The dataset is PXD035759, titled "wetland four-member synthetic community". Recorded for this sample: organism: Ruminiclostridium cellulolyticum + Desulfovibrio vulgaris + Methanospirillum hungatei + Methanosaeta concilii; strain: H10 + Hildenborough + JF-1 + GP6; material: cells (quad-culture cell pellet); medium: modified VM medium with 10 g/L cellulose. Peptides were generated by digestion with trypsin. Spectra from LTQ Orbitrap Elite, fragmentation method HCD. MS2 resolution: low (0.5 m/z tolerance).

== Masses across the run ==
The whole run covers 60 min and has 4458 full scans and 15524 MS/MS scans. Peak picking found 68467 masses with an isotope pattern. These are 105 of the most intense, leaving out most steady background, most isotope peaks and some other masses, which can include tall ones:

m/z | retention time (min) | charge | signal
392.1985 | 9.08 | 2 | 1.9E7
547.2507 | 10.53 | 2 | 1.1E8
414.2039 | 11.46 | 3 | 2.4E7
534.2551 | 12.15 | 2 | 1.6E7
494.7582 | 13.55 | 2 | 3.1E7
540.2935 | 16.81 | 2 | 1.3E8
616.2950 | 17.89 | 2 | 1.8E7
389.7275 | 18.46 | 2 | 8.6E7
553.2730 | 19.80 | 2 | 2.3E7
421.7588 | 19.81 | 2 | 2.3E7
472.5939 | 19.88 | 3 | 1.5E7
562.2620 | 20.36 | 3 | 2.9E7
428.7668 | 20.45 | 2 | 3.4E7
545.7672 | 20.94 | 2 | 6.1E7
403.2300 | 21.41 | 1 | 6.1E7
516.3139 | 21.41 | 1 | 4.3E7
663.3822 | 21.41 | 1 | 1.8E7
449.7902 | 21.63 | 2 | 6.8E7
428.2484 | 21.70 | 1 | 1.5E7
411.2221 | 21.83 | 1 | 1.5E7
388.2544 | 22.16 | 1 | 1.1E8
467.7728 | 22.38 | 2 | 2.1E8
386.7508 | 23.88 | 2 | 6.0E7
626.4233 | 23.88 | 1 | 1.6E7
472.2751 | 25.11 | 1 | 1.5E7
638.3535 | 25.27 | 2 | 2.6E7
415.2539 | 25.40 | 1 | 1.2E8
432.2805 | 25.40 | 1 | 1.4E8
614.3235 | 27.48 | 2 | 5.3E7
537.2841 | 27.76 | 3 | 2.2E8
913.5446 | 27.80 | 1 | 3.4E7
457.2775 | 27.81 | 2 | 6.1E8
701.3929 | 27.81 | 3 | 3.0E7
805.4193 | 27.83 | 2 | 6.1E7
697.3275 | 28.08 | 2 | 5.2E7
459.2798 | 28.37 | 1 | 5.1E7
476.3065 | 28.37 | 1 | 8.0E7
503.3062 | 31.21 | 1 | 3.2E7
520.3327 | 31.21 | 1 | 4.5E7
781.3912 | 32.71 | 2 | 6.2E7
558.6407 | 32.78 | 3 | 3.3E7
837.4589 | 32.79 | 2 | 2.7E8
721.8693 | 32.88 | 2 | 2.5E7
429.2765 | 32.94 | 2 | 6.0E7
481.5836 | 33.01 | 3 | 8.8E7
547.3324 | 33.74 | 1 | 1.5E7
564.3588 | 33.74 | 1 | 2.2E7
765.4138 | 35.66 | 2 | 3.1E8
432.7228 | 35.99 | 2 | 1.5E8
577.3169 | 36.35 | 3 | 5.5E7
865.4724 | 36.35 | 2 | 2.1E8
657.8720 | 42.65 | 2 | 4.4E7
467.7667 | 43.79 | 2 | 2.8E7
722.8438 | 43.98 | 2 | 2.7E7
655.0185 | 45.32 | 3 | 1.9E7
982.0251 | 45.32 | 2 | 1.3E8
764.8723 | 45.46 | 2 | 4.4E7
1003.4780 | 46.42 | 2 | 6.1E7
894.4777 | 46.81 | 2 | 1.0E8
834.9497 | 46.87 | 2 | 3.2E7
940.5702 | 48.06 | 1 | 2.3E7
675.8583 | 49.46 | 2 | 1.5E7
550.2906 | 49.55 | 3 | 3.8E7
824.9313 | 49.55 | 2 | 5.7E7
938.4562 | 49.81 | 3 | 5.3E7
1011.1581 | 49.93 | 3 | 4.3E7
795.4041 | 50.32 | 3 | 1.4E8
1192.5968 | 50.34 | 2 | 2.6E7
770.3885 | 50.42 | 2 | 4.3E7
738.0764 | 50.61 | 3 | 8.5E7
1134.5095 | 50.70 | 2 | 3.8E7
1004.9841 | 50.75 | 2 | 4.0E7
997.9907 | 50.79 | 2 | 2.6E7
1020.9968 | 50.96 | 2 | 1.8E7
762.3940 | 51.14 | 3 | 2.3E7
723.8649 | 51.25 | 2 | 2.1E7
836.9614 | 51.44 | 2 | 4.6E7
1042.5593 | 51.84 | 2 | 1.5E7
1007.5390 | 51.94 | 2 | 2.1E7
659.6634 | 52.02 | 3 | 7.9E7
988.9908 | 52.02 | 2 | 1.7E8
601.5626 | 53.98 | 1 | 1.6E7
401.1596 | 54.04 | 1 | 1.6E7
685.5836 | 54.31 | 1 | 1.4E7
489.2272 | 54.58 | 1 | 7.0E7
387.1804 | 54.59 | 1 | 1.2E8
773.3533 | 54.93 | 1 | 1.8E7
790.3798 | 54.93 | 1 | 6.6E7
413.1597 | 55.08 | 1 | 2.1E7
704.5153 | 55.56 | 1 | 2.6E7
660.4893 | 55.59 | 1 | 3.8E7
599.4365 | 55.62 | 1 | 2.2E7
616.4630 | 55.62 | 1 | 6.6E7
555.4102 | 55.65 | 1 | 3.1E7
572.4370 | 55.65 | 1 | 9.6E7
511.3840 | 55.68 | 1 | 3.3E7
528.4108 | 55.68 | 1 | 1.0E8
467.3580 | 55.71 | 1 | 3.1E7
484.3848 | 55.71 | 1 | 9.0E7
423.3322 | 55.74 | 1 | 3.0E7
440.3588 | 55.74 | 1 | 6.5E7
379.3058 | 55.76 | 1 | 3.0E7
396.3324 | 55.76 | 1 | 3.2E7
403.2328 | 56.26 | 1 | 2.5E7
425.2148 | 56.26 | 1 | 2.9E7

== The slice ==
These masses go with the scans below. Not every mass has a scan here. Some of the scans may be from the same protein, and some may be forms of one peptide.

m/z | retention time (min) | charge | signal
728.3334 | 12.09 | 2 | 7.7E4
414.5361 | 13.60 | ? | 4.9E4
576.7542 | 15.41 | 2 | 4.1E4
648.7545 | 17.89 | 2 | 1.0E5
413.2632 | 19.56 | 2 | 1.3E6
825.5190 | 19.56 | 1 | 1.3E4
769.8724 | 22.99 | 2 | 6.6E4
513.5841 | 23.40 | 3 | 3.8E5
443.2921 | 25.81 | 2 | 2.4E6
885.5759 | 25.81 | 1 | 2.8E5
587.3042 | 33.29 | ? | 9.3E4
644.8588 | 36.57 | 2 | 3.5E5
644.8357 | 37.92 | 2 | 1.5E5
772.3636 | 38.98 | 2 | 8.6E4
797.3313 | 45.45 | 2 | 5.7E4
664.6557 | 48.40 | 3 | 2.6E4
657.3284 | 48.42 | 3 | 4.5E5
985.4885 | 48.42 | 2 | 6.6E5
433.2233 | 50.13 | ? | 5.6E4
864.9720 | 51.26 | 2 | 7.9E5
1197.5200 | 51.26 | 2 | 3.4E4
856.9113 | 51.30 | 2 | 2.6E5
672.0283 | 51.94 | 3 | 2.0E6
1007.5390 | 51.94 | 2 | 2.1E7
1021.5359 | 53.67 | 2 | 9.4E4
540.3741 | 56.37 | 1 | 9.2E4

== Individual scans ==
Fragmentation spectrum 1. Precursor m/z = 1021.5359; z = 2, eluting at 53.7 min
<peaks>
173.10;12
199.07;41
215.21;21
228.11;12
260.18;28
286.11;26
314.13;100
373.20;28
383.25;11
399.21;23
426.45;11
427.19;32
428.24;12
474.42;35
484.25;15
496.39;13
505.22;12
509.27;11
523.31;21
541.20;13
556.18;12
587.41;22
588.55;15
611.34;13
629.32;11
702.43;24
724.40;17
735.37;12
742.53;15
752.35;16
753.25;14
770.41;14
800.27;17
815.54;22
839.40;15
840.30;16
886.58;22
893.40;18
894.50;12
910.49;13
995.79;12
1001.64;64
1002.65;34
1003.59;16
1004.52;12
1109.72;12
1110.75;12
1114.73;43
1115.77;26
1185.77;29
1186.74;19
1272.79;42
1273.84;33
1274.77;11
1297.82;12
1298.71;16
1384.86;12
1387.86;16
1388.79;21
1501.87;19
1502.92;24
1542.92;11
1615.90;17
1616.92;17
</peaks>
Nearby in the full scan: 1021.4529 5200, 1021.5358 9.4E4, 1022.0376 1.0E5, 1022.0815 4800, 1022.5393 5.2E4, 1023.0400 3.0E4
Best hit: (fo)-LGDLNNDSAIDALDLTLLK, probability 0.75
Fragment assignments:
* 260.18 = y(2)+
* 373.20 = y(3)+
* 474.42 = y(4)+
* 587.41 = y(5)+
* 702.43 = y(6)+
* 815.54 = y(7)+
* 886.58 = y(8)+
* 1001.64 = y(9)+
* 1114.73 = y(10)+
* 1185.77 = y(11)+
* 1272.79 = y(12)+
* 1387.86 = y(13)+
* 1501.87 = y(14)+
* 1615.90 = y(15)+
* 199.07 = b(2)+
* 314.13 = b(3)+
* 427.19 = b(4)+
* 541.20 = b(5)+
* 770.41 = b(7)+
* 523.31 = b(5)-H2O+
* 752.35 = b(7)-H2O+
* 839.40 = b(8)-H2O+
* 840.30 = b(8)-NH3+
* 910.49 = b(9)-H2O+
* 286.11 = a(3)+
* 399.21 = a(4)+
* 428.24 = b(4)+ isotope
* 1002.65 = y(9)+ isotope
* 1115.77 = y(10)+ isotope
* 1186.74 = y(11)+ isotope
* 1273.84 = y(12)+ isotope
* 1616.92 = y(15)+ isotope

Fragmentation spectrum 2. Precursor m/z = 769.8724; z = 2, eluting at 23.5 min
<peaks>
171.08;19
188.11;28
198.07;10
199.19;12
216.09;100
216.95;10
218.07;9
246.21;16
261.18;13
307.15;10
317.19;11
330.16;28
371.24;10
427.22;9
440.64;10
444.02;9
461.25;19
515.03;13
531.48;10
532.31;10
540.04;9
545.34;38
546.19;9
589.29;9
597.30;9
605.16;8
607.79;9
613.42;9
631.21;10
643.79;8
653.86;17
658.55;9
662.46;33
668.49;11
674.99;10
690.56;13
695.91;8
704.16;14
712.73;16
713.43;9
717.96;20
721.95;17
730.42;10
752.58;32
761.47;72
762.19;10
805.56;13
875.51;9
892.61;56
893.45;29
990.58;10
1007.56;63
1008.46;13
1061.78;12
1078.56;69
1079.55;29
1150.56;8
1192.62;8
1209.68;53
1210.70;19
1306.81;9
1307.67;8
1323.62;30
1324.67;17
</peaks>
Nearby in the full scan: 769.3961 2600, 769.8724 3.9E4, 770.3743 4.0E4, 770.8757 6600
Best hit: NTNMADSFIRQNK, probability 0.99
Fragment assignments:
* 261.18 = y(2)+
* 545.34 = y(4)+
* 658.55 = y(5)+
* 805.56 = y(6)+
* 892.61 = y(7)+
* 1007.56 = y(8)+
* 1078.56 = y(9)+
* 540.04 = y(9)++
* 1209.68 = y(10)+
* 1323.62 = y(11)+
* 662.46 = y(11)++
* 216.09 = b(2)+
* 330.16 = b(3)+
* 461.25 = b(4)+
* 1150.56 = b(10)+
* 371.24 = y(3)-H2O+
* 875.51 = y(7)-NH3+
* 1192.62 = y(10)-NH3+
* 198.07 = b(2)-H2O+
* 199.19 = b(2)-NH3+
* 188.11 = a(2)+
* 546.19 = y(4)+ isotope
* 893.45 = y(7)+ isotope
* 1008.46 = y(8)+ isotope
* 1079.55 = y(9)+ isotope
* 1210.70 = y(10)+ isotope
* 1324.67 = y(11)+ isotope

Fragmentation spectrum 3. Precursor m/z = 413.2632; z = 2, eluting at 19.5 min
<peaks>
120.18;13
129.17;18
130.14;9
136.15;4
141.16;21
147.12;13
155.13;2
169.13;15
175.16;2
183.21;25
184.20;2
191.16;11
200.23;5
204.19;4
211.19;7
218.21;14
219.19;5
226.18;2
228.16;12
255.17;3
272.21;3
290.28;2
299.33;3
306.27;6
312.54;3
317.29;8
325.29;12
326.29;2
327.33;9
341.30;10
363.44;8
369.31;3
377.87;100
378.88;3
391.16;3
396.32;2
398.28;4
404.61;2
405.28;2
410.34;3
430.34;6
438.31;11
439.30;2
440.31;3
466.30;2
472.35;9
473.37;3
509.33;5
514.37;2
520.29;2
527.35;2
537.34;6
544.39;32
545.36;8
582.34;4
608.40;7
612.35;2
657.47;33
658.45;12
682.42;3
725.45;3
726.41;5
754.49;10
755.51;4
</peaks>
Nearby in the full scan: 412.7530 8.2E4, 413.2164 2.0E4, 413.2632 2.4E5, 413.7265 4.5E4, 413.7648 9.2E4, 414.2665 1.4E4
Best hit: APINLVAK, probability 0.99
Fragment assignments:
* 147.12 = y(1)+
* 218.21 = y(2)+
* 317.29 = y(3)+
* 430.34 = y(4)+
* 544.39 = y(5)+
* 657.47 = y(6)+
* 754.49 = y(7)+
* 377.87 = y(7)++
* 169.13 = b(2)+
* 396.32 = b(4)+
* 509.33 = b(5)+
* 608.40 = b(6)+
* 129.17 = y(1)-H2O+
* 200.23 = y(2)-H2O+
* 299.33 = y(3)-H2O+
* 527.35 = y(5)-NH3+
* 141.16 = a(2)+
* 545.36 = y(5)+ isotope
* 658.45 = y(6)+ isotope
* 755.51 = y(7)+ isotope

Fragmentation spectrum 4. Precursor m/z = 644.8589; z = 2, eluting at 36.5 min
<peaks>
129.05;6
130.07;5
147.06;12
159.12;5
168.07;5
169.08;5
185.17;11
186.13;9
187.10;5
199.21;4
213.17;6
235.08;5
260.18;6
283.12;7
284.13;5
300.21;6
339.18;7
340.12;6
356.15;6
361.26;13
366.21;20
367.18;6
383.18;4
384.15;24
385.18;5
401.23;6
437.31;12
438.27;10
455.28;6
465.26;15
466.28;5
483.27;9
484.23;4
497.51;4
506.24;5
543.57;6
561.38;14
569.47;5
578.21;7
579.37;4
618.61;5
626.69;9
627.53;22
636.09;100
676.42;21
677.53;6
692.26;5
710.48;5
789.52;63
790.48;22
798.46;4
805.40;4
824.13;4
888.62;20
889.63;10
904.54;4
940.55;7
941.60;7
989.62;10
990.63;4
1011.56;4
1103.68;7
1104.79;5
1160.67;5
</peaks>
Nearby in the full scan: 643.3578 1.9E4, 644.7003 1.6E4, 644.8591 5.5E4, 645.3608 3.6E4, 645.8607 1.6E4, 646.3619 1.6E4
Best hit: QGNTVLDSITIK, probability 0.99
Fragment assignments:
* 147.06 = y(1)+
* 260.18 = y(2)+
* 361.26 = y(3)+
* 561.38 = y(5)+
* 676.42 = y(6)+
* 789.52 = y(7)+
* 888.62 = y(8)+
* 989.62 = y(9)+
* 1103.68 = y(10)+
* 1160.67 = y(11)+
* 186.13 = b(2)+
* 300.21 = b(3)+
* 401.23 = b(4)+
* 129.05 = y(1)-H2O+
* 168.07 = b(2)-H2O+
* 283.12 = b(3)-NH3+
* 383.18 = b(4)-H2O+
* 384.15 = b(4)-NH3+
* 483.27 = b(5)-NH3+
* 710.48 = b(7)-H2O+
* 798.46 = b(8)-NH3+
* 1011.56 = b(10)-H2O+
* 636.09 = p-H2O++
* 385.18 = b(4)-NH3+ isotope
* 677.53 = y(6)+ isotope
* 790.48 = y(7)+ isotope
* 889.63 = y(8)+ isotope
* 990.63 = y(9)+ isotope
* 1104.79 = y(10)+ isotope

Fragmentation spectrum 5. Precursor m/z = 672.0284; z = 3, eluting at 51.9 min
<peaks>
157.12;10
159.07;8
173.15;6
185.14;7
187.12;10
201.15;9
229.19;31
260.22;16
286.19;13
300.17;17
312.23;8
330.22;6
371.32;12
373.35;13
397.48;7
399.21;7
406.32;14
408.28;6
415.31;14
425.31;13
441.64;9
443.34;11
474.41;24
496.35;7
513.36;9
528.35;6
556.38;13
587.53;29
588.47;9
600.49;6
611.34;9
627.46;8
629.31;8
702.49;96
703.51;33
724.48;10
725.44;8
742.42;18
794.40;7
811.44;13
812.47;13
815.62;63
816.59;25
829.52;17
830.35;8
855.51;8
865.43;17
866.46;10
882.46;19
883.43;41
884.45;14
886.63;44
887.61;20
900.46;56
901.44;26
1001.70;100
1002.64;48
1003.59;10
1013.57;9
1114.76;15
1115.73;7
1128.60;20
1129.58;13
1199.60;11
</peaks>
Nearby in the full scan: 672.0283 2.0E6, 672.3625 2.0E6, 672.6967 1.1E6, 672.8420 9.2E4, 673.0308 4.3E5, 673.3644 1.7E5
Best hit: LGDLNNDSAIDALDLTLLK, probability 0.99
Fragment assignments:
* 260.22 = y(2)+
* 373.35 = y(3)+
* 474.41 = y(4)+
* 587.53 = y(5)+
* 702.49 = y(6)+
* 815.62 = y(7)+
* 408.28 = y(7)++
* 886.63 = y(8)+
* 1001.70 = y(9)+
* 1114.76 = y(10)+
* 865.43 = y(16)++
* 286.19 = b(3)+
* 399.21 = b(4)+
* 513.36 = b(5)+
* 627.46 = b(6)+
* 742.42 = b(7)+
* 829.52 = b(8)+
* 900.46 = b(9)+
* 1013.57 = b(10)+
* 1128.60 = b(11)+
* 1199.60 = b(12)+
* 600.49 = b(12)++
* 496.35 = b(5)-NH3+
* 724.48 = b(7)-H2O+
* 811.44 = b(8)-H2O+
* 882.46 = b(9)-H2O+
* 371.32 = a(4)+
* 812.47 = b(16)-H2O++ or b(8)-NH3+
* 588.47 = y(5)+ isotope
* 703.51 = y(6)+ isotope
* 816.59 = y(7)+ isotope
* 830.35 = b(8)+ isotope
* 887.61 = y(8)+ isotope
* 901.44 = b(9)+ isotope
* 1002.64 = y(9)+ isotope
* 1115.73 = y(10)+ isotope
* 1129.58 = b(11)+ isotope

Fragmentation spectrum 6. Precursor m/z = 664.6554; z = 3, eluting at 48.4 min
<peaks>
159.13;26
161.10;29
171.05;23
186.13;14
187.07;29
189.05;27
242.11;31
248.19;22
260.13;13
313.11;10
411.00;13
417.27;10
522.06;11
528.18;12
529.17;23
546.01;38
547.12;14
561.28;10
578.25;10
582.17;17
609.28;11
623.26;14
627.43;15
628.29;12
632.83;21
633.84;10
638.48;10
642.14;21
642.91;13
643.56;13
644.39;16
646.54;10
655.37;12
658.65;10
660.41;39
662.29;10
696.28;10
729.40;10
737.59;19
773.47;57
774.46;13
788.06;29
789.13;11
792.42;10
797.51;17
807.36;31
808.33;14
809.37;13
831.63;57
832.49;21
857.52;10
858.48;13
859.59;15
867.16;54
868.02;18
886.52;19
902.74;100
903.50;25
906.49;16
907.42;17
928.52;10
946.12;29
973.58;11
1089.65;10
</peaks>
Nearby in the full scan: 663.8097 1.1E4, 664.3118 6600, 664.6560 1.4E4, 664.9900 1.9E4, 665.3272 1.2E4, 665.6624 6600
Best hit: not identified

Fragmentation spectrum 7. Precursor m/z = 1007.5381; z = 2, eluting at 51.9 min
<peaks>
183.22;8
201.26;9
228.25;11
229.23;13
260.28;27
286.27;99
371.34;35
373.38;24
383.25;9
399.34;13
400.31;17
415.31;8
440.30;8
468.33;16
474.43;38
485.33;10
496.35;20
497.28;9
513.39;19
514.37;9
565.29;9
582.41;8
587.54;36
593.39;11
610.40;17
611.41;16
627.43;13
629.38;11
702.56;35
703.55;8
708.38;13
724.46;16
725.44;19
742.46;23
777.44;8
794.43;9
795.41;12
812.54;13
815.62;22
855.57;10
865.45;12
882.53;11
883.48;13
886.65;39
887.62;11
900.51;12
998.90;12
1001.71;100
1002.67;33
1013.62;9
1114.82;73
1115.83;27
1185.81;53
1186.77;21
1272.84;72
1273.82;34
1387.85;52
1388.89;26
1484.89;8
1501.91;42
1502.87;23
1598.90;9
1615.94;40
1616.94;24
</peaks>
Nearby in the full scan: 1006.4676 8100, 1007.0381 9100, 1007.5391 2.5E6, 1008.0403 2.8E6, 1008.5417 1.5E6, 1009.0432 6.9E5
Same neutral mass as scan 5, at another charge and at about the same time. Recurring here: that scan's y(3)+, y(4)+, y(5)+, y(6)+, y(7)+, y(8)+, y(9)+ and y(10)+.
Best hit: LGDLNNDSAIDALDLTLLK, probability 0.99
Fragment assignments:
* 260.28 = y(2)+
* 373.38 = y(3)+
* 474.43 = y(4)+
* 587.54 = y(5)+
* 702.56 = y(6)+
* 815.62 = y(7)+
* 886.65 = y(8)+
* 1001.71 = y(9)+
* 1114.82 = y(10)+
* 1185.81 = y(11)+
* 593.39 = y(11)++
* 1272.84 = y(12)+
* 1387.85 = y(13)+
* 1501.91 = y(14)+
* 1615.94 = y(15)+
* 286.27 = b(3)+
* 399.34 = b(4)+
* 513.39 = b(5)+
* 627.43 = b(6)+
* 742.46 = b(7)+
* 900.51 = b(9)+
* 1013.62 = b(10)+
* 1484.89 = y(14)-NH3+
* 1598.90 = y(15)-NH3+
* 496.35 = b(5)-NH3+
* 610.40 = b(6)-NH3+
* 724.46 = b(7)-H2O+
* 725.44 = b(7)-NH3+
* 812.54 = b(8)-NH3+
* 882.53 = b(9)-H2O+
* 883.48 = b(9)-NH3+
* 371.34 = a(4)+
* 485.33 = a(5)+
* 998.90 = p-H2O++
* 497.28 = b(5)-NH3+ isotope
* 703.55 = y(6)+ isotope
* 887.62 = y(8)+ isotope
* 1002.67 = y(9)+ isotope
* 1115.83 = y(10)+ isotope
* 1186.77 = y(11)+ isotope
* 1273.82 = y(12)+ isotope
* 1388.89 = y(13)+ isotope
* 1502.87 = y(14)+ isotope
* 1616.94 = y(15)+ isotope

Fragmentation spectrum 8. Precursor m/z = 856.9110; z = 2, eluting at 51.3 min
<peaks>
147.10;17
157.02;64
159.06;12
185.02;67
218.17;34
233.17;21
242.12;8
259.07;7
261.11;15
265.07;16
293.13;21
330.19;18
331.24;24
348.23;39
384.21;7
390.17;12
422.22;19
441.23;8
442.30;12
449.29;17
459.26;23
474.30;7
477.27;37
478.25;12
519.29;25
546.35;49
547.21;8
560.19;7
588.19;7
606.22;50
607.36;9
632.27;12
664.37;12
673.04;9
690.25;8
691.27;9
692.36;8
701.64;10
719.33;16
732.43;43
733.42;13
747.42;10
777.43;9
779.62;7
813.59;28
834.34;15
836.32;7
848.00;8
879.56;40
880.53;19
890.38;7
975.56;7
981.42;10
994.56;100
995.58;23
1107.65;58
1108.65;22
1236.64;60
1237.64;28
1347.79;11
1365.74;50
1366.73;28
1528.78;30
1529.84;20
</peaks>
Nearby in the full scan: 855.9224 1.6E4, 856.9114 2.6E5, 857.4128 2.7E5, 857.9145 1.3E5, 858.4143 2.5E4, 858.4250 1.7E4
Best hit: SPYEEIDFWSQIAK, probability 0.99
Fragment assignments:
* 147.10 = y(1)+
* 218.17 = y(2)+
* 331.24 = y(3)+
* 546.35 = y(5)+
* 732.43 = y(6)+
* 879.56 = y(7)+
* 994.56 = y(8)+
* 1107.65 = y(9)+
* 1236.64 = y(10)+
* 1365.74 = y(11)+
* 1528.78 = y(12)+
* 813.59 = y(13)++
* 185.02 = b(2)+
* 348.23 = b(3)+
* 477.27 = b(4)+
* 606.22 = b(5)+
* 719.33 = b(6)+
* 834.34 = b(7)+
* 981.42 = b(8)+
* 441.23 = y(4)-H2O+
* 442.30 = y(4)-NH3+
* 330.19 = b(3)-H2O+
* 588.19 = b(5)-H2O+
* 157.02 = a(2)+
* 449.29 = a(4)+
* 691.27 = a(6)+
* 459.26 = b(4)-H2O+ or y(4)+
* 848.00 = p-H2O++
* 159.06 = immonium W
* 478.25 = b(4)+ isotope
* 547.21 = y(5)+ isotope
* 607.36 = b(5)+ isotope
* 733.42 = y(6)+ isotope
* 880.53 = y(7)+ isotope
* 995.58 = y(8)+ isotope
* 1108.65 = y(9)+ isotope
* 1237.64 = y(10)+ isotope
* 1366.73 = y(11)+ isotope
* 1529.84 = y(12)+ isotope

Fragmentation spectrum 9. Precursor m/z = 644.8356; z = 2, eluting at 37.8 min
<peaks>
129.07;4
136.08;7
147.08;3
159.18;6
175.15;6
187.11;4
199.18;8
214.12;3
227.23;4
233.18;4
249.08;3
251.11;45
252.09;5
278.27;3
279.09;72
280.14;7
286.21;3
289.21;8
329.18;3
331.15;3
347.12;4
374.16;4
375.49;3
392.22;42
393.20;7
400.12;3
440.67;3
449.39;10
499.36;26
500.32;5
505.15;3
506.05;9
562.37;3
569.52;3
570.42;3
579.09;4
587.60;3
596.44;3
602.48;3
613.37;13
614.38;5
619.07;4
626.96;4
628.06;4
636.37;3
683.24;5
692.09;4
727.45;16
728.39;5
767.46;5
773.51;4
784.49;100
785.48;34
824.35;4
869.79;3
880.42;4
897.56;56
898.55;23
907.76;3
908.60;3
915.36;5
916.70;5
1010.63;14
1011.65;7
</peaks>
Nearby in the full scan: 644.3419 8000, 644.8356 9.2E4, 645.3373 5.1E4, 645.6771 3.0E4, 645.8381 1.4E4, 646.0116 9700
Best hit: DYLLGNNPLNR, probability 0.99
Fragment assignments:
* 175.15 = y(1)+
* 289.21 = y(2)+
* 499.36 = y(4)+
* 613.37 = y(5)+
* 727.45 = y(6)+
* 784.49 = y(7)+
* 897.56 = y(8)+
* 449.39 = y(8)++
* 1010.63 = y(9)+
* 506.05 = y(9)++
* 279.09 = b(2)+
* 392.22 = b(3)+
* 562.37 = b(5)+
* 596.44 = y(5)-NH3+
* 767.46 = y(7)-NH3+
* 374.16 = b(3)-H2O+
* 251.11 = a(2)+
* 136.08 = immonium Y
* 393.20 = b(3)+ isotope
* 500.32 = y(4)+ isotope
* 614.38 = y(5)+ isotope
* 728.39 = y(6)+ isotope
* 785.48 = y(7)+ isotope
* 898.55 = y(8)+ isotope
* 1011.65 = y(9)+ isotope

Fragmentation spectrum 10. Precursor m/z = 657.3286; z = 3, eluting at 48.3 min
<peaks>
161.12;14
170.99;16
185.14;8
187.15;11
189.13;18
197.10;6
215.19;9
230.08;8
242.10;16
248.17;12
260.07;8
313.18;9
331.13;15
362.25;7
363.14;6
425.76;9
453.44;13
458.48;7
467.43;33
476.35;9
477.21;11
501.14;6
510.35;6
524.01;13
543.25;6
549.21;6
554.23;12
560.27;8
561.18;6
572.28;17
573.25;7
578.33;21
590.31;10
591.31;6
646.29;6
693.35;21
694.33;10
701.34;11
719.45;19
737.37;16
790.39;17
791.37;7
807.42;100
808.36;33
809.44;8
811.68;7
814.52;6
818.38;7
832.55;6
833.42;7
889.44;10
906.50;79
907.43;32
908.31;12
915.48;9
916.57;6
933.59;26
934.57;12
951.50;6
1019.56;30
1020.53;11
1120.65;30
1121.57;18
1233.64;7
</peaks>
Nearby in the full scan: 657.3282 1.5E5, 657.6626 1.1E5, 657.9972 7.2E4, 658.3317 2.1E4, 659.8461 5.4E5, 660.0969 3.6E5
Best hit: TSAASTAFLTLVNDTNDTK, probability 0.99
Fragment assignments:
* 248.17 = y(2)+
* 477.21 = y(4)+
* 578.33 = y(5)+
* 693.35 = y(6)+
* 807.42 = y(7)+
* 906.50 = y(8)+
* 1019.56 = y(9)+
* 510.35 = y(9)++
* 1120.65 = y(10)+
* 1233.64 = y(11)+
* 189.13 = b(2)+
* 260.07 = b(3)+
* 331.13 = b(4)+
* 590.31 = b(7)+
* 737.37 = b(8)+
* 425.76 = b(9)++
* 951.50 = b(10)+
* 476.35 = b(10)++
* 560.27 = y(5)-H2O+
* 790.39 = y(7)-NH3+
* 889.44 = y(8)-NH3+
* 242.10 = b(3)-H2O+
* 313.18 = b(4)-H2O+
* 572.28 = b(7)-H2O+
* 719.45 = b(8)-H2O+
* 832.55 = b(9)-H2O+
* 467.43 = b(10)-H2O++
* 524.01 = b(11)-H2O++
* 161.12 = a(2)+
* 573.25 = b(7)-H2O+ isotope
* 694.33 = y(6)+ isotope
* 791.37 = y(7)-NH3+ isotope
* 808.36 = y(7)+ isotope
* 907.43 = y(8)+ isotope
* 1020.53 = y(9)+ isotope
* 1121.57 = y(10)+ isotope

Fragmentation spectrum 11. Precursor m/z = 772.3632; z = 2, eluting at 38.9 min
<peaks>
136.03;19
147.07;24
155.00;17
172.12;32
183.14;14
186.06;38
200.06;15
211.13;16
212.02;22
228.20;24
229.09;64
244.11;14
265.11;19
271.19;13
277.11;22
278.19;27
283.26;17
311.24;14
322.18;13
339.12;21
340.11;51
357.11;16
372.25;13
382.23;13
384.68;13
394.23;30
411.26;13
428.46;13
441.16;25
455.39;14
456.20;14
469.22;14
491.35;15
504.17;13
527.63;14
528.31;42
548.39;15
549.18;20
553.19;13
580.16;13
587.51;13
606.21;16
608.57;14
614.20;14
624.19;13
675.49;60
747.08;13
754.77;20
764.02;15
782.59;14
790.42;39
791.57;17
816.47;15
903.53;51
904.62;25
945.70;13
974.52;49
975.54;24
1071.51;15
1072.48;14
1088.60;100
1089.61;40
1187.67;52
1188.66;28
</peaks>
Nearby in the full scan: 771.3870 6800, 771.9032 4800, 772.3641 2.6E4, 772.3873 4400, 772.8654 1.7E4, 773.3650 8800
Best hit: GNGQVNALDFSYMK, probability 0.99
Fragment assignments:
* 147.07 = y(1)+
* 278.19 = y(2)+
* 441.16 = y(3)+
* 528.31 = y(4)+
* 675.49 = y(5)+
* 790.42 = y(6)+
* 903.53 = y(7)+
* 974.52 = y(8)+
* 1088.60 = y(9)+
* 1187.67 = y(10)+
* 172.12 = b(2)+
* 229.09 = b(3)+
* 357.11 = b(4)+
* 456.20 = b(5)+
* 1071.51 = y(9)-NH3+
* 155.00 = b(2)-NH3+
* 211.13 = b(3)-H2O+
* 212.02 = b(3)-NH3+
* 339.12 = b(4)-H2O+
* 340.11 = b(4)-NH3+
* 553.19 = b(6)-NH3+
* 136.03 = immonium Y
* 791.57 = y(6)+ isotope
* 904.62 = y(7)+ isotope
* 975.54 = y(8)+ isotope
* 1089.61 = y(9)+ isotope
* 1188.66 = y(10)+ isotope

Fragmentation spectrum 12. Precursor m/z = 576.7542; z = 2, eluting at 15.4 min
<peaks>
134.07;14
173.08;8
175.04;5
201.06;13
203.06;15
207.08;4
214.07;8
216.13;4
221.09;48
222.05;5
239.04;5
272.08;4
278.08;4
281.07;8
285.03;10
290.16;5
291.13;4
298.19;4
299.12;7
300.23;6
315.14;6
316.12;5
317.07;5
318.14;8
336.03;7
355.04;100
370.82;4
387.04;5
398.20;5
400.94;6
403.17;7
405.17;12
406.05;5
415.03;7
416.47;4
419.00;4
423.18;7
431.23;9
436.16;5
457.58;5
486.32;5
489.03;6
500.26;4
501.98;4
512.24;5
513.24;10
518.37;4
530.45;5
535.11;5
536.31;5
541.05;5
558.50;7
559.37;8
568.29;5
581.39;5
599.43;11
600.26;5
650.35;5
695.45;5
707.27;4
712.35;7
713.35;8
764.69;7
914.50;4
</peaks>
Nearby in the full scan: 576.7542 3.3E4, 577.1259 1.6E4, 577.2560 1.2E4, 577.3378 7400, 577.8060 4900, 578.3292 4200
Best hit: VNTNTSLSDSD, probability 0.99
Fragment assignments:
* 134.07 = y(1)+
* 221.09 = y(2)+
* 336.03 = y(3)+
* 423.18 = y(4)+
* 536.31 = y(5)+
* 214.07 = b(2)+
* 315.14 = b(3)+
* 203.06 = y(2)-H2O+
* 318.14 = y(3)-H2O+
* 405.17 = y(4)-H2O+
* 298.19 = b(3)-NH3+
* 512.24 = b(5)-H2O+
* 513.24 = b(5)-NH3+
* 599.43 = b(6)-H2O+
* 712.35 = b(7)-H2O+
* 713.35 = b(7)-NH3+
* 914.50 = b(9)-H2O+

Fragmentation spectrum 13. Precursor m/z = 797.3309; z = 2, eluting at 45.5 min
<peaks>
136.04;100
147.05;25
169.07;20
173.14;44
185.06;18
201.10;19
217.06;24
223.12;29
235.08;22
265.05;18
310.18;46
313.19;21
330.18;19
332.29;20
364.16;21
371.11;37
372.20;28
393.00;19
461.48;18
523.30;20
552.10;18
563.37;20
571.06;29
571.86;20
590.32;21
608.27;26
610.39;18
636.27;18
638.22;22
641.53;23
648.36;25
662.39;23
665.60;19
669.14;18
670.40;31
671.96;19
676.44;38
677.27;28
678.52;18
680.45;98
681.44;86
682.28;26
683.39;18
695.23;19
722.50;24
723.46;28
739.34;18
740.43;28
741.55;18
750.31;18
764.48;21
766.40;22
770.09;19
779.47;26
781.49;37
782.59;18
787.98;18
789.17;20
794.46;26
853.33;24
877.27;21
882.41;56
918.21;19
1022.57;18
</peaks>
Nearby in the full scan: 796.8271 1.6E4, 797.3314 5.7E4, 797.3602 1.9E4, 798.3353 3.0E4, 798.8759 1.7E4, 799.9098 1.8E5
Best hit: none found

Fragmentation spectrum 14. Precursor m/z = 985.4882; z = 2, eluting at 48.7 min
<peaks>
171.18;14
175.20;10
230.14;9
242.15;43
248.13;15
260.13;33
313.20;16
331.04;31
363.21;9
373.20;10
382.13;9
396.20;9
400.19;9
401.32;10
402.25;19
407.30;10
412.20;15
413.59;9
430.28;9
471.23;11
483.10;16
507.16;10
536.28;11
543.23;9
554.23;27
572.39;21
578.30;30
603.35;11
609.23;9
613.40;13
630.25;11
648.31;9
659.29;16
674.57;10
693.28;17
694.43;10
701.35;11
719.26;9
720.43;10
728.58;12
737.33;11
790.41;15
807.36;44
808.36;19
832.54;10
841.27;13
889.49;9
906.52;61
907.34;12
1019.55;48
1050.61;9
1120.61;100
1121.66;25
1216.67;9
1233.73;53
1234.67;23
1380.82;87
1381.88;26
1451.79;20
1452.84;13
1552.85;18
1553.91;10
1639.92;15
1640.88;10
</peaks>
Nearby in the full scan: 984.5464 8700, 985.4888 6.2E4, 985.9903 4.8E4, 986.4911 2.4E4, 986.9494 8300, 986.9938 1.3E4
Same neutral mass as scan 10, at another charge and at about the same time. Shared peaks include scan 10's y(2)+, y(5)+, y(6)+, y(7)+, y(8)+, y(9)+, y(10)+ and y(11)+.
Best hit: TSAASTAFLTLVNDTNDTK, probability 0.99
Fragment assignments:
* 248.13 = y(2)+
* 363.21 = y(3)+
* 578.30 = y(5)+
* 693.28 = y(6)+
* 807.36 = y(7)+
* 906.52 = y(8)+
* 1019.55 = y(9)+
* 1120.61 = y(10)+
* 1233.73 = y(11)+
* 1380.82 = y(12)+
* 1451.79 = y(13)+
* 1552.85 = y(14)+
* 1639.92 = y(15)+
* 260.13 = b(3)+
* 331.04 = b(4)+
* 737.33 = b(8)+
* 790.41 = y(7)-NH3+
* 889.49 = y(8)-NH3+
* 1216.67 = y(11)-NH3+
* 171.18 = b(2)-H2O+
* 242.15 = b(3)-H2O+
* 313.20 = b(4)-H2O+
* 400.19 = b(5)-H2O+
* 572.39 = b(7)-H2O+
* 832.54 = b(9)-H2O+
* 694.43 = y(6)+ isotope
* 808.36 = y(7)+ isotope
* 907.34 = y(8)+ isotope
* 1121.66 = y(10)+ isotope
* 1234.67 = y(11)+ isotope
* 1381.88 = y(12)+ isotope
* 1452.84 = y(13)+ isotope
* 1553.91 = y(14)+ isotope
* 1640.88 = y(15)+ isotope

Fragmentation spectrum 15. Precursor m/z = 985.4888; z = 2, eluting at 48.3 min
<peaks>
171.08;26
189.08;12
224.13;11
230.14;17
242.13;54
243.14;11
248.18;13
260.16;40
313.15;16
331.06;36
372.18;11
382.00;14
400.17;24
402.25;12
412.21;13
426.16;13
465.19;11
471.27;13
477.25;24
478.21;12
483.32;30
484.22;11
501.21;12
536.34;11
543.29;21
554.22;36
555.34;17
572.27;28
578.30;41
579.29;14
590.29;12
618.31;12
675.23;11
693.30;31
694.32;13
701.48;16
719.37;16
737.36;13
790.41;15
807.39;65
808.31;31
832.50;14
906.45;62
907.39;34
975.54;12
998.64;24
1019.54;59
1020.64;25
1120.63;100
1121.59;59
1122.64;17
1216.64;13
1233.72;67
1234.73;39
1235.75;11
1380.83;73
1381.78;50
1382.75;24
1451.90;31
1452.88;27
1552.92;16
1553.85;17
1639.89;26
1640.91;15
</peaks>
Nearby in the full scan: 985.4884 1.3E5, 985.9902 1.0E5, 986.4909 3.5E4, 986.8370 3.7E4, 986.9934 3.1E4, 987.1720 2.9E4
Same neutral mass as scan 10, at another charge and at about the same time. Shared peaks include scan 10's y(4)+, y(5)+, y(6)+, y(7)+, y(8)+, y(9)+, y(10)+ and y(11)+.
Best hit: TSAASTAFLTLVNDTNDTK, probability 0.99
Fragment assignments:
* 248.18 = y(2)+
* 477.25 = y(4)+
* 578.30 = y(5)+
* 693.30 = y(6)+
* 807.39 = y(7)+
* 906.45 = y(8)+
* 1019.54 = y(9)+
* 1120.63 = y(10)+
* 1233.72 = y(11)+
* 1380.83 = y(12)+
* 1451.90 = y(13)+
* 1552.92 = y(14)+
* 1639.89 = y(15)+
* 189.08 = b(2)+
* 260.16 = b(3)+
* 331.06 = b(4)+
* 590.29 = b(7)+
* 737.36 = b(8)+
* 230.14 = y(2)-H2O+
* 790.41 = y(7)-NH3+
* 1216.64 = y(11)-NH3+
* 171.08 = b(2)-H2O+
* 242.13 = b(3)-H2O+
* 313.15 = b(4)-H2O+
* 400.17 = b(5)-H2O+
* 501.21 = b(6)-H2O+
* 572.27 = b(7)-H2O+
* 719.37 = b(8)-H2O+
* 832.50 = b(9)-H2O+
* 579.29 = y(5)+ isotope
* 694.32 = y(6)+ isotope
* 808.31 = y(7)+ isotope
* 907.39 = y(8)+ isotope
* 1020.64 = y(9)+ isotope
* 1121.59 = y(10)+ isotope
* 1234.73 = y(11)+ isotope
* 1381.78 = y(12)+ isotope
* 1452.88 = y(13)+ isotope
* 1553.85 = y(14)+ isotope
* 1640.91 = y(15)+ isotope

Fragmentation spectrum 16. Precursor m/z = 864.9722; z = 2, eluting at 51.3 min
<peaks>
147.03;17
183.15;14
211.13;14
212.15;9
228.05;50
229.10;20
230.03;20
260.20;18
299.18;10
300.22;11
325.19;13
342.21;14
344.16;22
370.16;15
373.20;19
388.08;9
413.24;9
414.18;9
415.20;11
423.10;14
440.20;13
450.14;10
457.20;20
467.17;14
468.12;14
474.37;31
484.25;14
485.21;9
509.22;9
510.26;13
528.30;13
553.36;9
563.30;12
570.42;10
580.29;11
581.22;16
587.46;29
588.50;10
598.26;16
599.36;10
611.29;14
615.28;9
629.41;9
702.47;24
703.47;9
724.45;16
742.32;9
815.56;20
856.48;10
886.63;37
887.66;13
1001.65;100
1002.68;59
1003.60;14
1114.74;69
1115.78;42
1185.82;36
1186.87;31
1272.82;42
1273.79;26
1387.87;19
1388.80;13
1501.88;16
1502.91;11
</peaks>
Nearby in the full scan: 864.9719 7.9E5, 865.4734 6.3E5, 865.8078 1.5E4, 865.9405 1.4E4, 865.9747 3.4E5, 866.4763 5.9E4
Against scan 7, the neutral mass is about 285.13 Da lighter. The peaks in common include scan 7's y(7)+, y(8)+, y(9)+, y(10)+, y(11)+, y(12)+, y(13)+ and y(14)+. Shifted by that mass: scan 7's b(5)+ to 228.05 (b(2)+ here), b(6)+ to 342.21 (b(3)+ here), b(7)+ to 457.20 (b(4)+ here), b(9)+ to 615.28 (b(6)+ here).
Best hit: LNNDSAIDALDLTLLK, probability 0.99
Fragment assignments:
* 147.03 = y(1)+
* 260.20 = y(2)+
* 373.20 = y(3)+
* 474.37 = y(4)+
* 587.46 = y(5)+
* 702.47 = y(6)+
* 815.56 = y(7)+
* 886.63 = y(8)+
* 1001.65 = y(9)+
* 1114.74 = y(10)+
* 1185.82 = y(11)+
* 1272.82 = y(12)+
* 1387.87 = y(13)+
* 1501.88 = y(14)+
* 228.05 = b(2)+
* 342.21 = b(3)+
* 457.20 = b(4)+
* 615.28 = b(6)+
* 570.42 = y(5)-NH3+
* 211.13 = b(2)-NH3+
* 325.19 = b(3)-NH3+
* 440.20 = b(4)-NH3+
* 598.26 = b(6)-NH3+
* 588.50 = y(5)+ isotope
* 703.47 = y(6)+ isotope
* 887.66 = y(8)+ isotope
* 1002.68 = y(9)+ isotope
* 1115.78 = y(10)+ isotope
* 1186.87 = y(11)+ isotope
* 1273.79 = y(12)+ isotope
* 1388.80 = y(13)+ isotope
* 1502.91 = y(14)+ isotope

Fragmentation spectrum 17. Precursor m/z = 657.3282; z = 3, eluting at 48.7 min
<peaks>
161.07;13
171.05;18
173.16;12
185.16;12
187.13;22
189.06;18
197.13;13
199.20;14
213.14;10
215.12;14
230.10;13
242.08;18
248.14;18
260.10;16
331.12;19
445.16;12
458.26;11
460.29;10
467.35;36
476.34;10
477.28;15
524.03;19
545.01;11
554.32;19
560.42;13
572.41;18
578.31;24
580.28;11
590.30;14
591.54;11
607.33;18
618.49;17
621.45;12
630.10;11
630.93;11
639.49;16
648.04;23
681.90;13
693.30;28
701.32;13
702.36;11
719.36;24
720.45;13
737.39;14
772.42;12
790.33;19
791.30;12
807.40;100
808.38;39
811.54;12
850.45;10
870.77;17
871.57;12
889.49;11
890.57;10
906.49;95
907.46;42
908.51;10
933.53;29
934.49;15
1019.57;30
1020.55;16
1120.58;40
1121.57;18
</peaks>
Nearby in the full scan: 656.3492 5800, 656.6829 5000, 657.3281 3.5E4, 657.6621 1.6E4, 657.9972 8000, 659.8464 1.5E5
Same neutral mass as scan 15, at another charge and at about the same time. Shared peaks include that scan's y(2)+, y(4)+, y(5)+, y(6)+, y(7)+, y(8)+, y(9)+ and y(10)+.
Best hit: TSAASTAFLTLVNDTNDTK, probability 0.99
Fragment assignments:
* 248.14 = y(2)+
* 477.28 = y(4)+
* 578.31 = y(5)+
* 693.30 = y(6)+
* 807.40 = y(7)+
* 906.49 = y(8)+
* 1019.57 = y(9)+
* 1120.58 = y(10)+
* 189.06 = b(2)+
* 260.10 = b(3)+
* 331.12 = b(4)+
* 590.30 = b(7)+
* 737.39 = b(8)+
* 850.45 = b(9)+
* 476.34 = b(10)++
* 639.49 = b(13)++
* 790.33 = y(7)-NH3+
* 719.36 = b(8)-H2O+
* 933.53 = b(10)-H2O+
* 467.35 = b(10)-H2O++
* 161.07 = a(2)+
* 720.45 = b(8)-H2O+ isotope
* 791.30 = y(7)-NH3+ isotope
* 808.38 = y(7)+ isotope
* 907.46 = y(8)+ isotope
* 934.49 = b(10)-H2O+ isotope
* 1020.55 = y(9)+ isotope
* 1121.57 = y(10)+ isotope

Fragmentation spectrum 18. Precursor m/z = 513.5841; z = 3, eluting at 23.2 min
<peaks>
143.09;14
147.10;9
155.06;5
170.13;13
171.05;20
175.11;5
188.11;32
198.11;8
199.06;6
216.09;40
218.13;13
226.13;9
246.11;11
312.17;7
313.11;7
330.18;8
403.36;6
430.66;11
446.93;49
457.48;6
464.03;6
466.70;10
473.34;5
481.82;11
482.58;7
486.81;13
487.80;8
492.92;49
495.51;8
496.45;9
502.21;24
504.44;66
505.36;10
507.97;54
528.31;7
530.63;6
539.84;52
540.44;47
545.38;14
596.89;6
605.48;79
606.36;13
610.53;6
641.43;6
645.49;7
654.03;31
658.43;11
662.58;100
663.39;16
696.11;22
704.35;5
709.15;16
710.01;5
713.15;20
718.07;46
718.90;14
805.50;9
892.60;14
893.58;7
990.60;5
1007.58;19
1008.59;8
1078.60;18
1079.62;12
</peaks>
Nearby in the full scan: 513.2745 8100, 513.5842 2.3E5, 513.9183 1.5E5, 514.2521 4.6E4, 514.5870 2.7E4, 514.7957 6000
Same neutral mass as scan 2, at another charge and at about the same time. Shared peaks include that scan's y(4)+, y(5)+, y(6)+, y(7)+, y(8)+, y(9)+, y(9)++ and y(11)++.
Best hit: NTNMADSFIRQNK, probability 0.99
Fragment assignments:
* 147.10 = y(1)+
* 545.38 = y(4)+
* 658.43 = y(5)+
* 805.50 = y(6)+
* 403.36 = y(6)++
* 892.60 = y(7)+
* 446.93 = y(7)++
* 1007.58 = y(8)+
* 504.44 = y(8)++
* 1078.60 = y(9)+
* 539.84 = y(9)++
* 605.48 = y(10)++
* 662.58 = y(11)++
* 713.15 = y(12)++
* 216.09 = b(2)+
* 330.18 = b(3)+
* 528.31 = y(4)-NH3+
* 641.43 = y(5)-NH3+
* 990.60 = y(8)-NH3+
* 495.51 = y(8)-H2O++
* 198.11 = b(2)-H2O+
* 312.17 = b(3)-H2O+
* 313.11 = b(3)-NH3+
* 188.11 = a(2)+
* 507.97 = p-H2O+++
* 893.58 = y(7)+ isotope
* 1008.59 = y(8)+ isotope
* 1079.62 = y(9)+ isotope

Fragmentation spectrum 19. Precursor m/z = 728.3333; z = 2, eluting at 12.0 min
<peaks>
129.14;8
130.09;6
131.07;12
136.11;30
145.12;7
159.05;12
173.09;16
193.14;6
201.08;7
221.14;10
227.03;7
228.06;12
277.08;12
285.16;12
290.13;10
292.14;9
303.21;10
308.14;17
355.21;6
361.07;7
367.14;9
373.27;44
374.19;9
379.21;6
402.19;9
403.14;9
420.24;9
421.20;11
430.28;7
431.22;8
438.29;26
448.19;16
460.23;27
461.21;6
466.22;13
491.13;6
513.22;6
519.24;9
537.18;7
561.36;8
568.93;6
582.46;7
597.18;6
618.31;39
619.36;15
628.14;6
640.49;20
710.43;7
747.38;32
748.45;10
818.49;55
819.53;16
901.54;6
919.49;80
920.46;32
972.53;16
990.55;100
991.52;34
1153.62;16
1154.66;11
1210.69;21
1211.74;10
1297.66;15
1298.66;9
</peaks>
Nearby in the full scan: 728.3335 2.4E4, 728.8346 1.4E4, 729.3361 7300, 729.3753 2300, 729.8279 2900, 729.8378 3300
Best hit: ASSGYATAEGTSPQ(deam)K, probability 0.98
Fragment assignments:
* 373.27 = y(3)+
* 460.23 = y(4)+
* 561.36 = y(5)+
* 618.31 = y(6)+
* 747.38 = y(7)+
* 818.49 = y(8)+
* 919.49 = y(9)+
* 990.55 = y(10)+
* 1153.62 = y(11)+
* 1210.69 = y(12)+
* 1297.66 = y(13)+
* 159.05 = b(2)+
* 303.21 = b(4)+
* 466.22 = b(5)+
* 537.18 = b(6)+
* 129.14 = y(1)-H2O+
* 355.21 = y(3)-H2O+
* 901.54 = y(9)-H2O+
* 972.53 = y(10)-H2O+
* 640.49 = y(13)-H2O++
* 228.06 = b(3)-H2O+
* 285.16 = b(4)-H2O+
* 448.19 = b(5)-H2O+
* 519.24 = b(6)-H2O+
* 131.07 = a(2)+
* 438.29 = a(5)+
* 136.11 = immonium Y
* 374.19 = y(3)+ isotope
* 461.21 = y(4)+ isotope
* 619.36 = y(6)+ isotope
* 748.45 = y(7)+ isotope
* 819.53 = y(8)+ isotope
* 920.46 = y(9)+ isotope
* 991.52 = y(10)+ isotope
* 1154.66 = y(11)+ isotope
* 1211.74 = y(12)+ isotope
* 1298.66 = y(13)+ isotope

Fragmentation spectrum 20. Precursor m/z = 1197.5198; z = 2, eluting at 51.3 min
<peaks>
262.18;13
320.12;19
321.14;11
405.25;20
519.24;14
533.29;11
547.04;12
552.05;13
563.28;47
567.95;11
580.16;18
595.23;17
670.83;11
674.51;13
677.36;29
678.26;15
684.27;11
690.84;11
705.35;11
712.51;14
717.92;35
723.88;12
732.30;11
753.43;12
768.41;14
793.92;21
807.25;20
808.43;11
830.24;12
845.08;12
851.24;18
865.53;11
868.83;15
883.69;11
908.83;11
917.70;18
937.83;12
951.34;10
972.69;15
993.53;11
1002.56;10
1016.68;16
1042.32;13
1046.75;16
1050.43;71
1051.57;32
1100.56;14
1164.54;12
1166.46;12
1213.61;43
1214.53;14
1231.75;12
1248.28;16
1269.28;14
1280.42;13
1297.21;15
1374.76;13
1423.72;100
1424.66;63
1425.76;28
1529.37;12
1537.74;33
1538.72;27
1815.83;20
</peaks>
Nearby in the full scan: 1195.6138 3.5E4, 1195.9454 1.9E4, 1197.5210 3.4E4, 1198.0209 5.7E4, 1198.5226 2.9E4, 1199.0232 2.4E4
Best hit: GFDLM(ox)NYNPLYGWEDGTTER, probability 0.99
Fragment assignments:
* 405.25 = y(3)+
* 563.28 = y(5)+
* 678.26 = y(6)+
* 807.25 = y(7)+
* 993.53 = y(8)+
* 1050.43 = y(9)+
* 1213.61 = y(10)+
* 1423.72 = y(12)+
* 712.51 = y(12)++
* 1537.74 = y(13)+
* 320.12 = b(3)+
* 580.16 = b(5)+
* 677.36 = b(6)-NH3+
* 1164.54 = b(10)-NH3+
* 808.43 = y(7)+ isotope
* 1051.57 = y(9)+ isotope
* 1214.53 = y(10)+ isotope
* 1424.66 = y(12)+ isotope
* 1538.72 = y(13)+ isotope

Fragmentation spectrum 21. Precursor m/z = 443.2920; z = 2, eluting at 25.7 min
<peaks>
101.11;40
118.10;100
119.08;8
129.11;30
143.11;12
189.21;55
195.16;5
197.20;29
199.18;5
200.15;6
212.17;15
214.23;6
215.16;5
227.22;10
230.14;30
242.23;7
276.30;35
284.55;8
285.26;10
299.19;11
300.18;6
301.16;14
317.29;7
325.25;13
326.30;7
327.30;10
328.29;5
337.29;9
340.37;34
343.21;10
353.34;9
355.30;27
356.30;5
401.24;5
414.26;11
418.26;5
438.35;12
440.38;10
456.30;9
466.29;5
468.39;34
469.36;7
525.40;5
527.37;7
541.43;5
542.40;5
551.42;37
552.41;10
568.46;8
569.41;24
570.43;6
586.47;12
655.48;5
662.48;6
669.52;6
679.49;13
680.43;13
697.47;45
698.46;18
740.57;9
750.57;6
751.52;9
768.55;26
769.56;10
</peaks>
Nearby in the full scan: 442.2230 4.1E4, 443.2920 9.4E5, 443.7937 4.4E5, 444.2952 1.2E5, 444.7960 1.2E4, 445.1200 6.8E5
Best hit: KIILTQAV, probability 0.99
Fragment assignments:
* 118.10 = y(1)+
* 189.21 = y(2)+
* 317.29 = y(3)+
* 418.26 = y(4)+
* 242.23 = b(2)+
* 355.30 = b(3)+
* 468.39 = b(4)+
* 569.41 = b(5)+
* 285.26 = b(5)++
* 697.47 = b(6)+
* 768.55 = b(7)+
* 299.19 = y(3)-H2O+
* 401.24 = y(4)-NH3+
* 337.29 = b(3)-H2O+
* 551.42 = b(5)-H2O+
* 679.49 = b(6)-H2O+
* 680.43 = b(6)-NH3+
* 750.57 = b(7)-H2O+
* 751.52 = b(7)-NH3+
* 101.11 = a(1)+
* 214.23 = a(2)+
* 327.30 = a(3)+
* 440.38 = a(4)+
* 541.43 = a(5)+
* 669.52 = a(6)+
* 740.57 = a(7)+ or y(7)-NH3+
* 356.30 = b(3)+ isotope
* 469.36 = b(4)+ isotope
* 570.43 = b(5)+ isotope
* 698.46 = b(6)+ isotope
* 769.56 = b(7)+ isotope

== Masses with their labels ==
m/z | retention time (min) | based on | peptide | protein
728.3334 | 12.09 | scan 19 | ASSGYATAEGTSPQ(deam)K | cel9P
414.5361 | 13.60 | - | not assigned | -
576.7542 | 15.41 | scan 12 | VNTNTSLSDSD | Cellulosome anchoring protein cohesin region (B8I269)
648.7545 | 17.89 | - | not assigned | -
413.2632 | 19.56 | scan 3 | APINLVAK | Cellulosome anchoring protein cohesin region (B8I269)
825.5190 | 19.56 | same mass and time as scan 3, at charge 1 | APINLVAK | Cellulosome anchoring protein cohesin region (B8I269)
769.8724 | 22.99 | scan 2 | NTNMADSFIRQNK | cel9P
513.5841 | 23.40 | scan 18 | NTNMADSFIRQNK | cel9P
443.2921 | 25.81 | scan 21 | KIILTQAV | cel9P
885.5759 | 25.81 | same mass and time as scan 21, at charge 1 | KIILTQAV | cel9P
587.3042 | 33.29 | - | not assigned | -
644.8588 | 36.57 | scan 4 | QGNTVLDSITIK | Cellulosome anchoring protein cohesin region (B8I269)
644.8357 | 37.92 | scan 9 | DYLLGNNPLNR | cel9P
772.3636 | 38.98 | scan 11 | GNGQVNALDFSYMK | cellulase (B8I277)
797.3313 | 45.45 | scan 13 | not assigned | -
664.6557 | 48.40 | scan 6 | not assigned | -
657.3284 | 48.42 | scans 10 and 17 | TSAASTAFLTLVNDTNDTK | cellulase (B8I277)
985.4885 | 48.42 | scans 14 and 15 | TSAASTAFLTLVNDTNDTK | cellulase (B8I277)
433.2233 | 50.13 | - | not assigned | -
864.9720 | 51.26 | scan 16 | LNNDSAIDALDLTLLK | cel9P
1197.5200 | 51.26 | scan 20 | GFDLM(ox)NYNPLYGWEDGTTER | cellulase (B8I277)
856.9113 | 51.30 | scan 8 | SPYEEIDFWSQIAK | cel9P
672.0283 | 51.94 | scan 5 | LGDLNNDSAIDALDLTLLK | cel9P
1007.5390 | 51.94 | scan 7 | LGDLNNDSAIDALDLTLLK | cel9P
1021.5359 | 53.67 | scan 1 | (fo)-LGDLNNDSAIDALDLTLLK (uncertain) | cel9P, if the peptide is right
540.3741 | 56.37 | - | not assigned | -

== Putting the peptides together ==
- Scans 2, 5, 7, 8, 9, 16, 18, 19 and 21: 7 peptides of Glucanase (cel9P, Q0PRM9). These scans cover residues 86-98, 354-367, 427-437, 455-469, 718-736 and 771-778 of its 778 residues. Scan 1 may belong here too.
- Scans 3, 4 and 12: 3 peptides of Cellulosome anchoring protein cohesin region (Ccel_1543, B8I269). These scans cover residues 135-145, 189-200 and 319-326 of its 782 residues.
- Scans 10, 11, 14, 15, 17 and 20: 3 peptides of cellulase (Ccel_1551, B8I277). These scans cover residues 237-256, 429-447 and 557-570 of its 583 residues.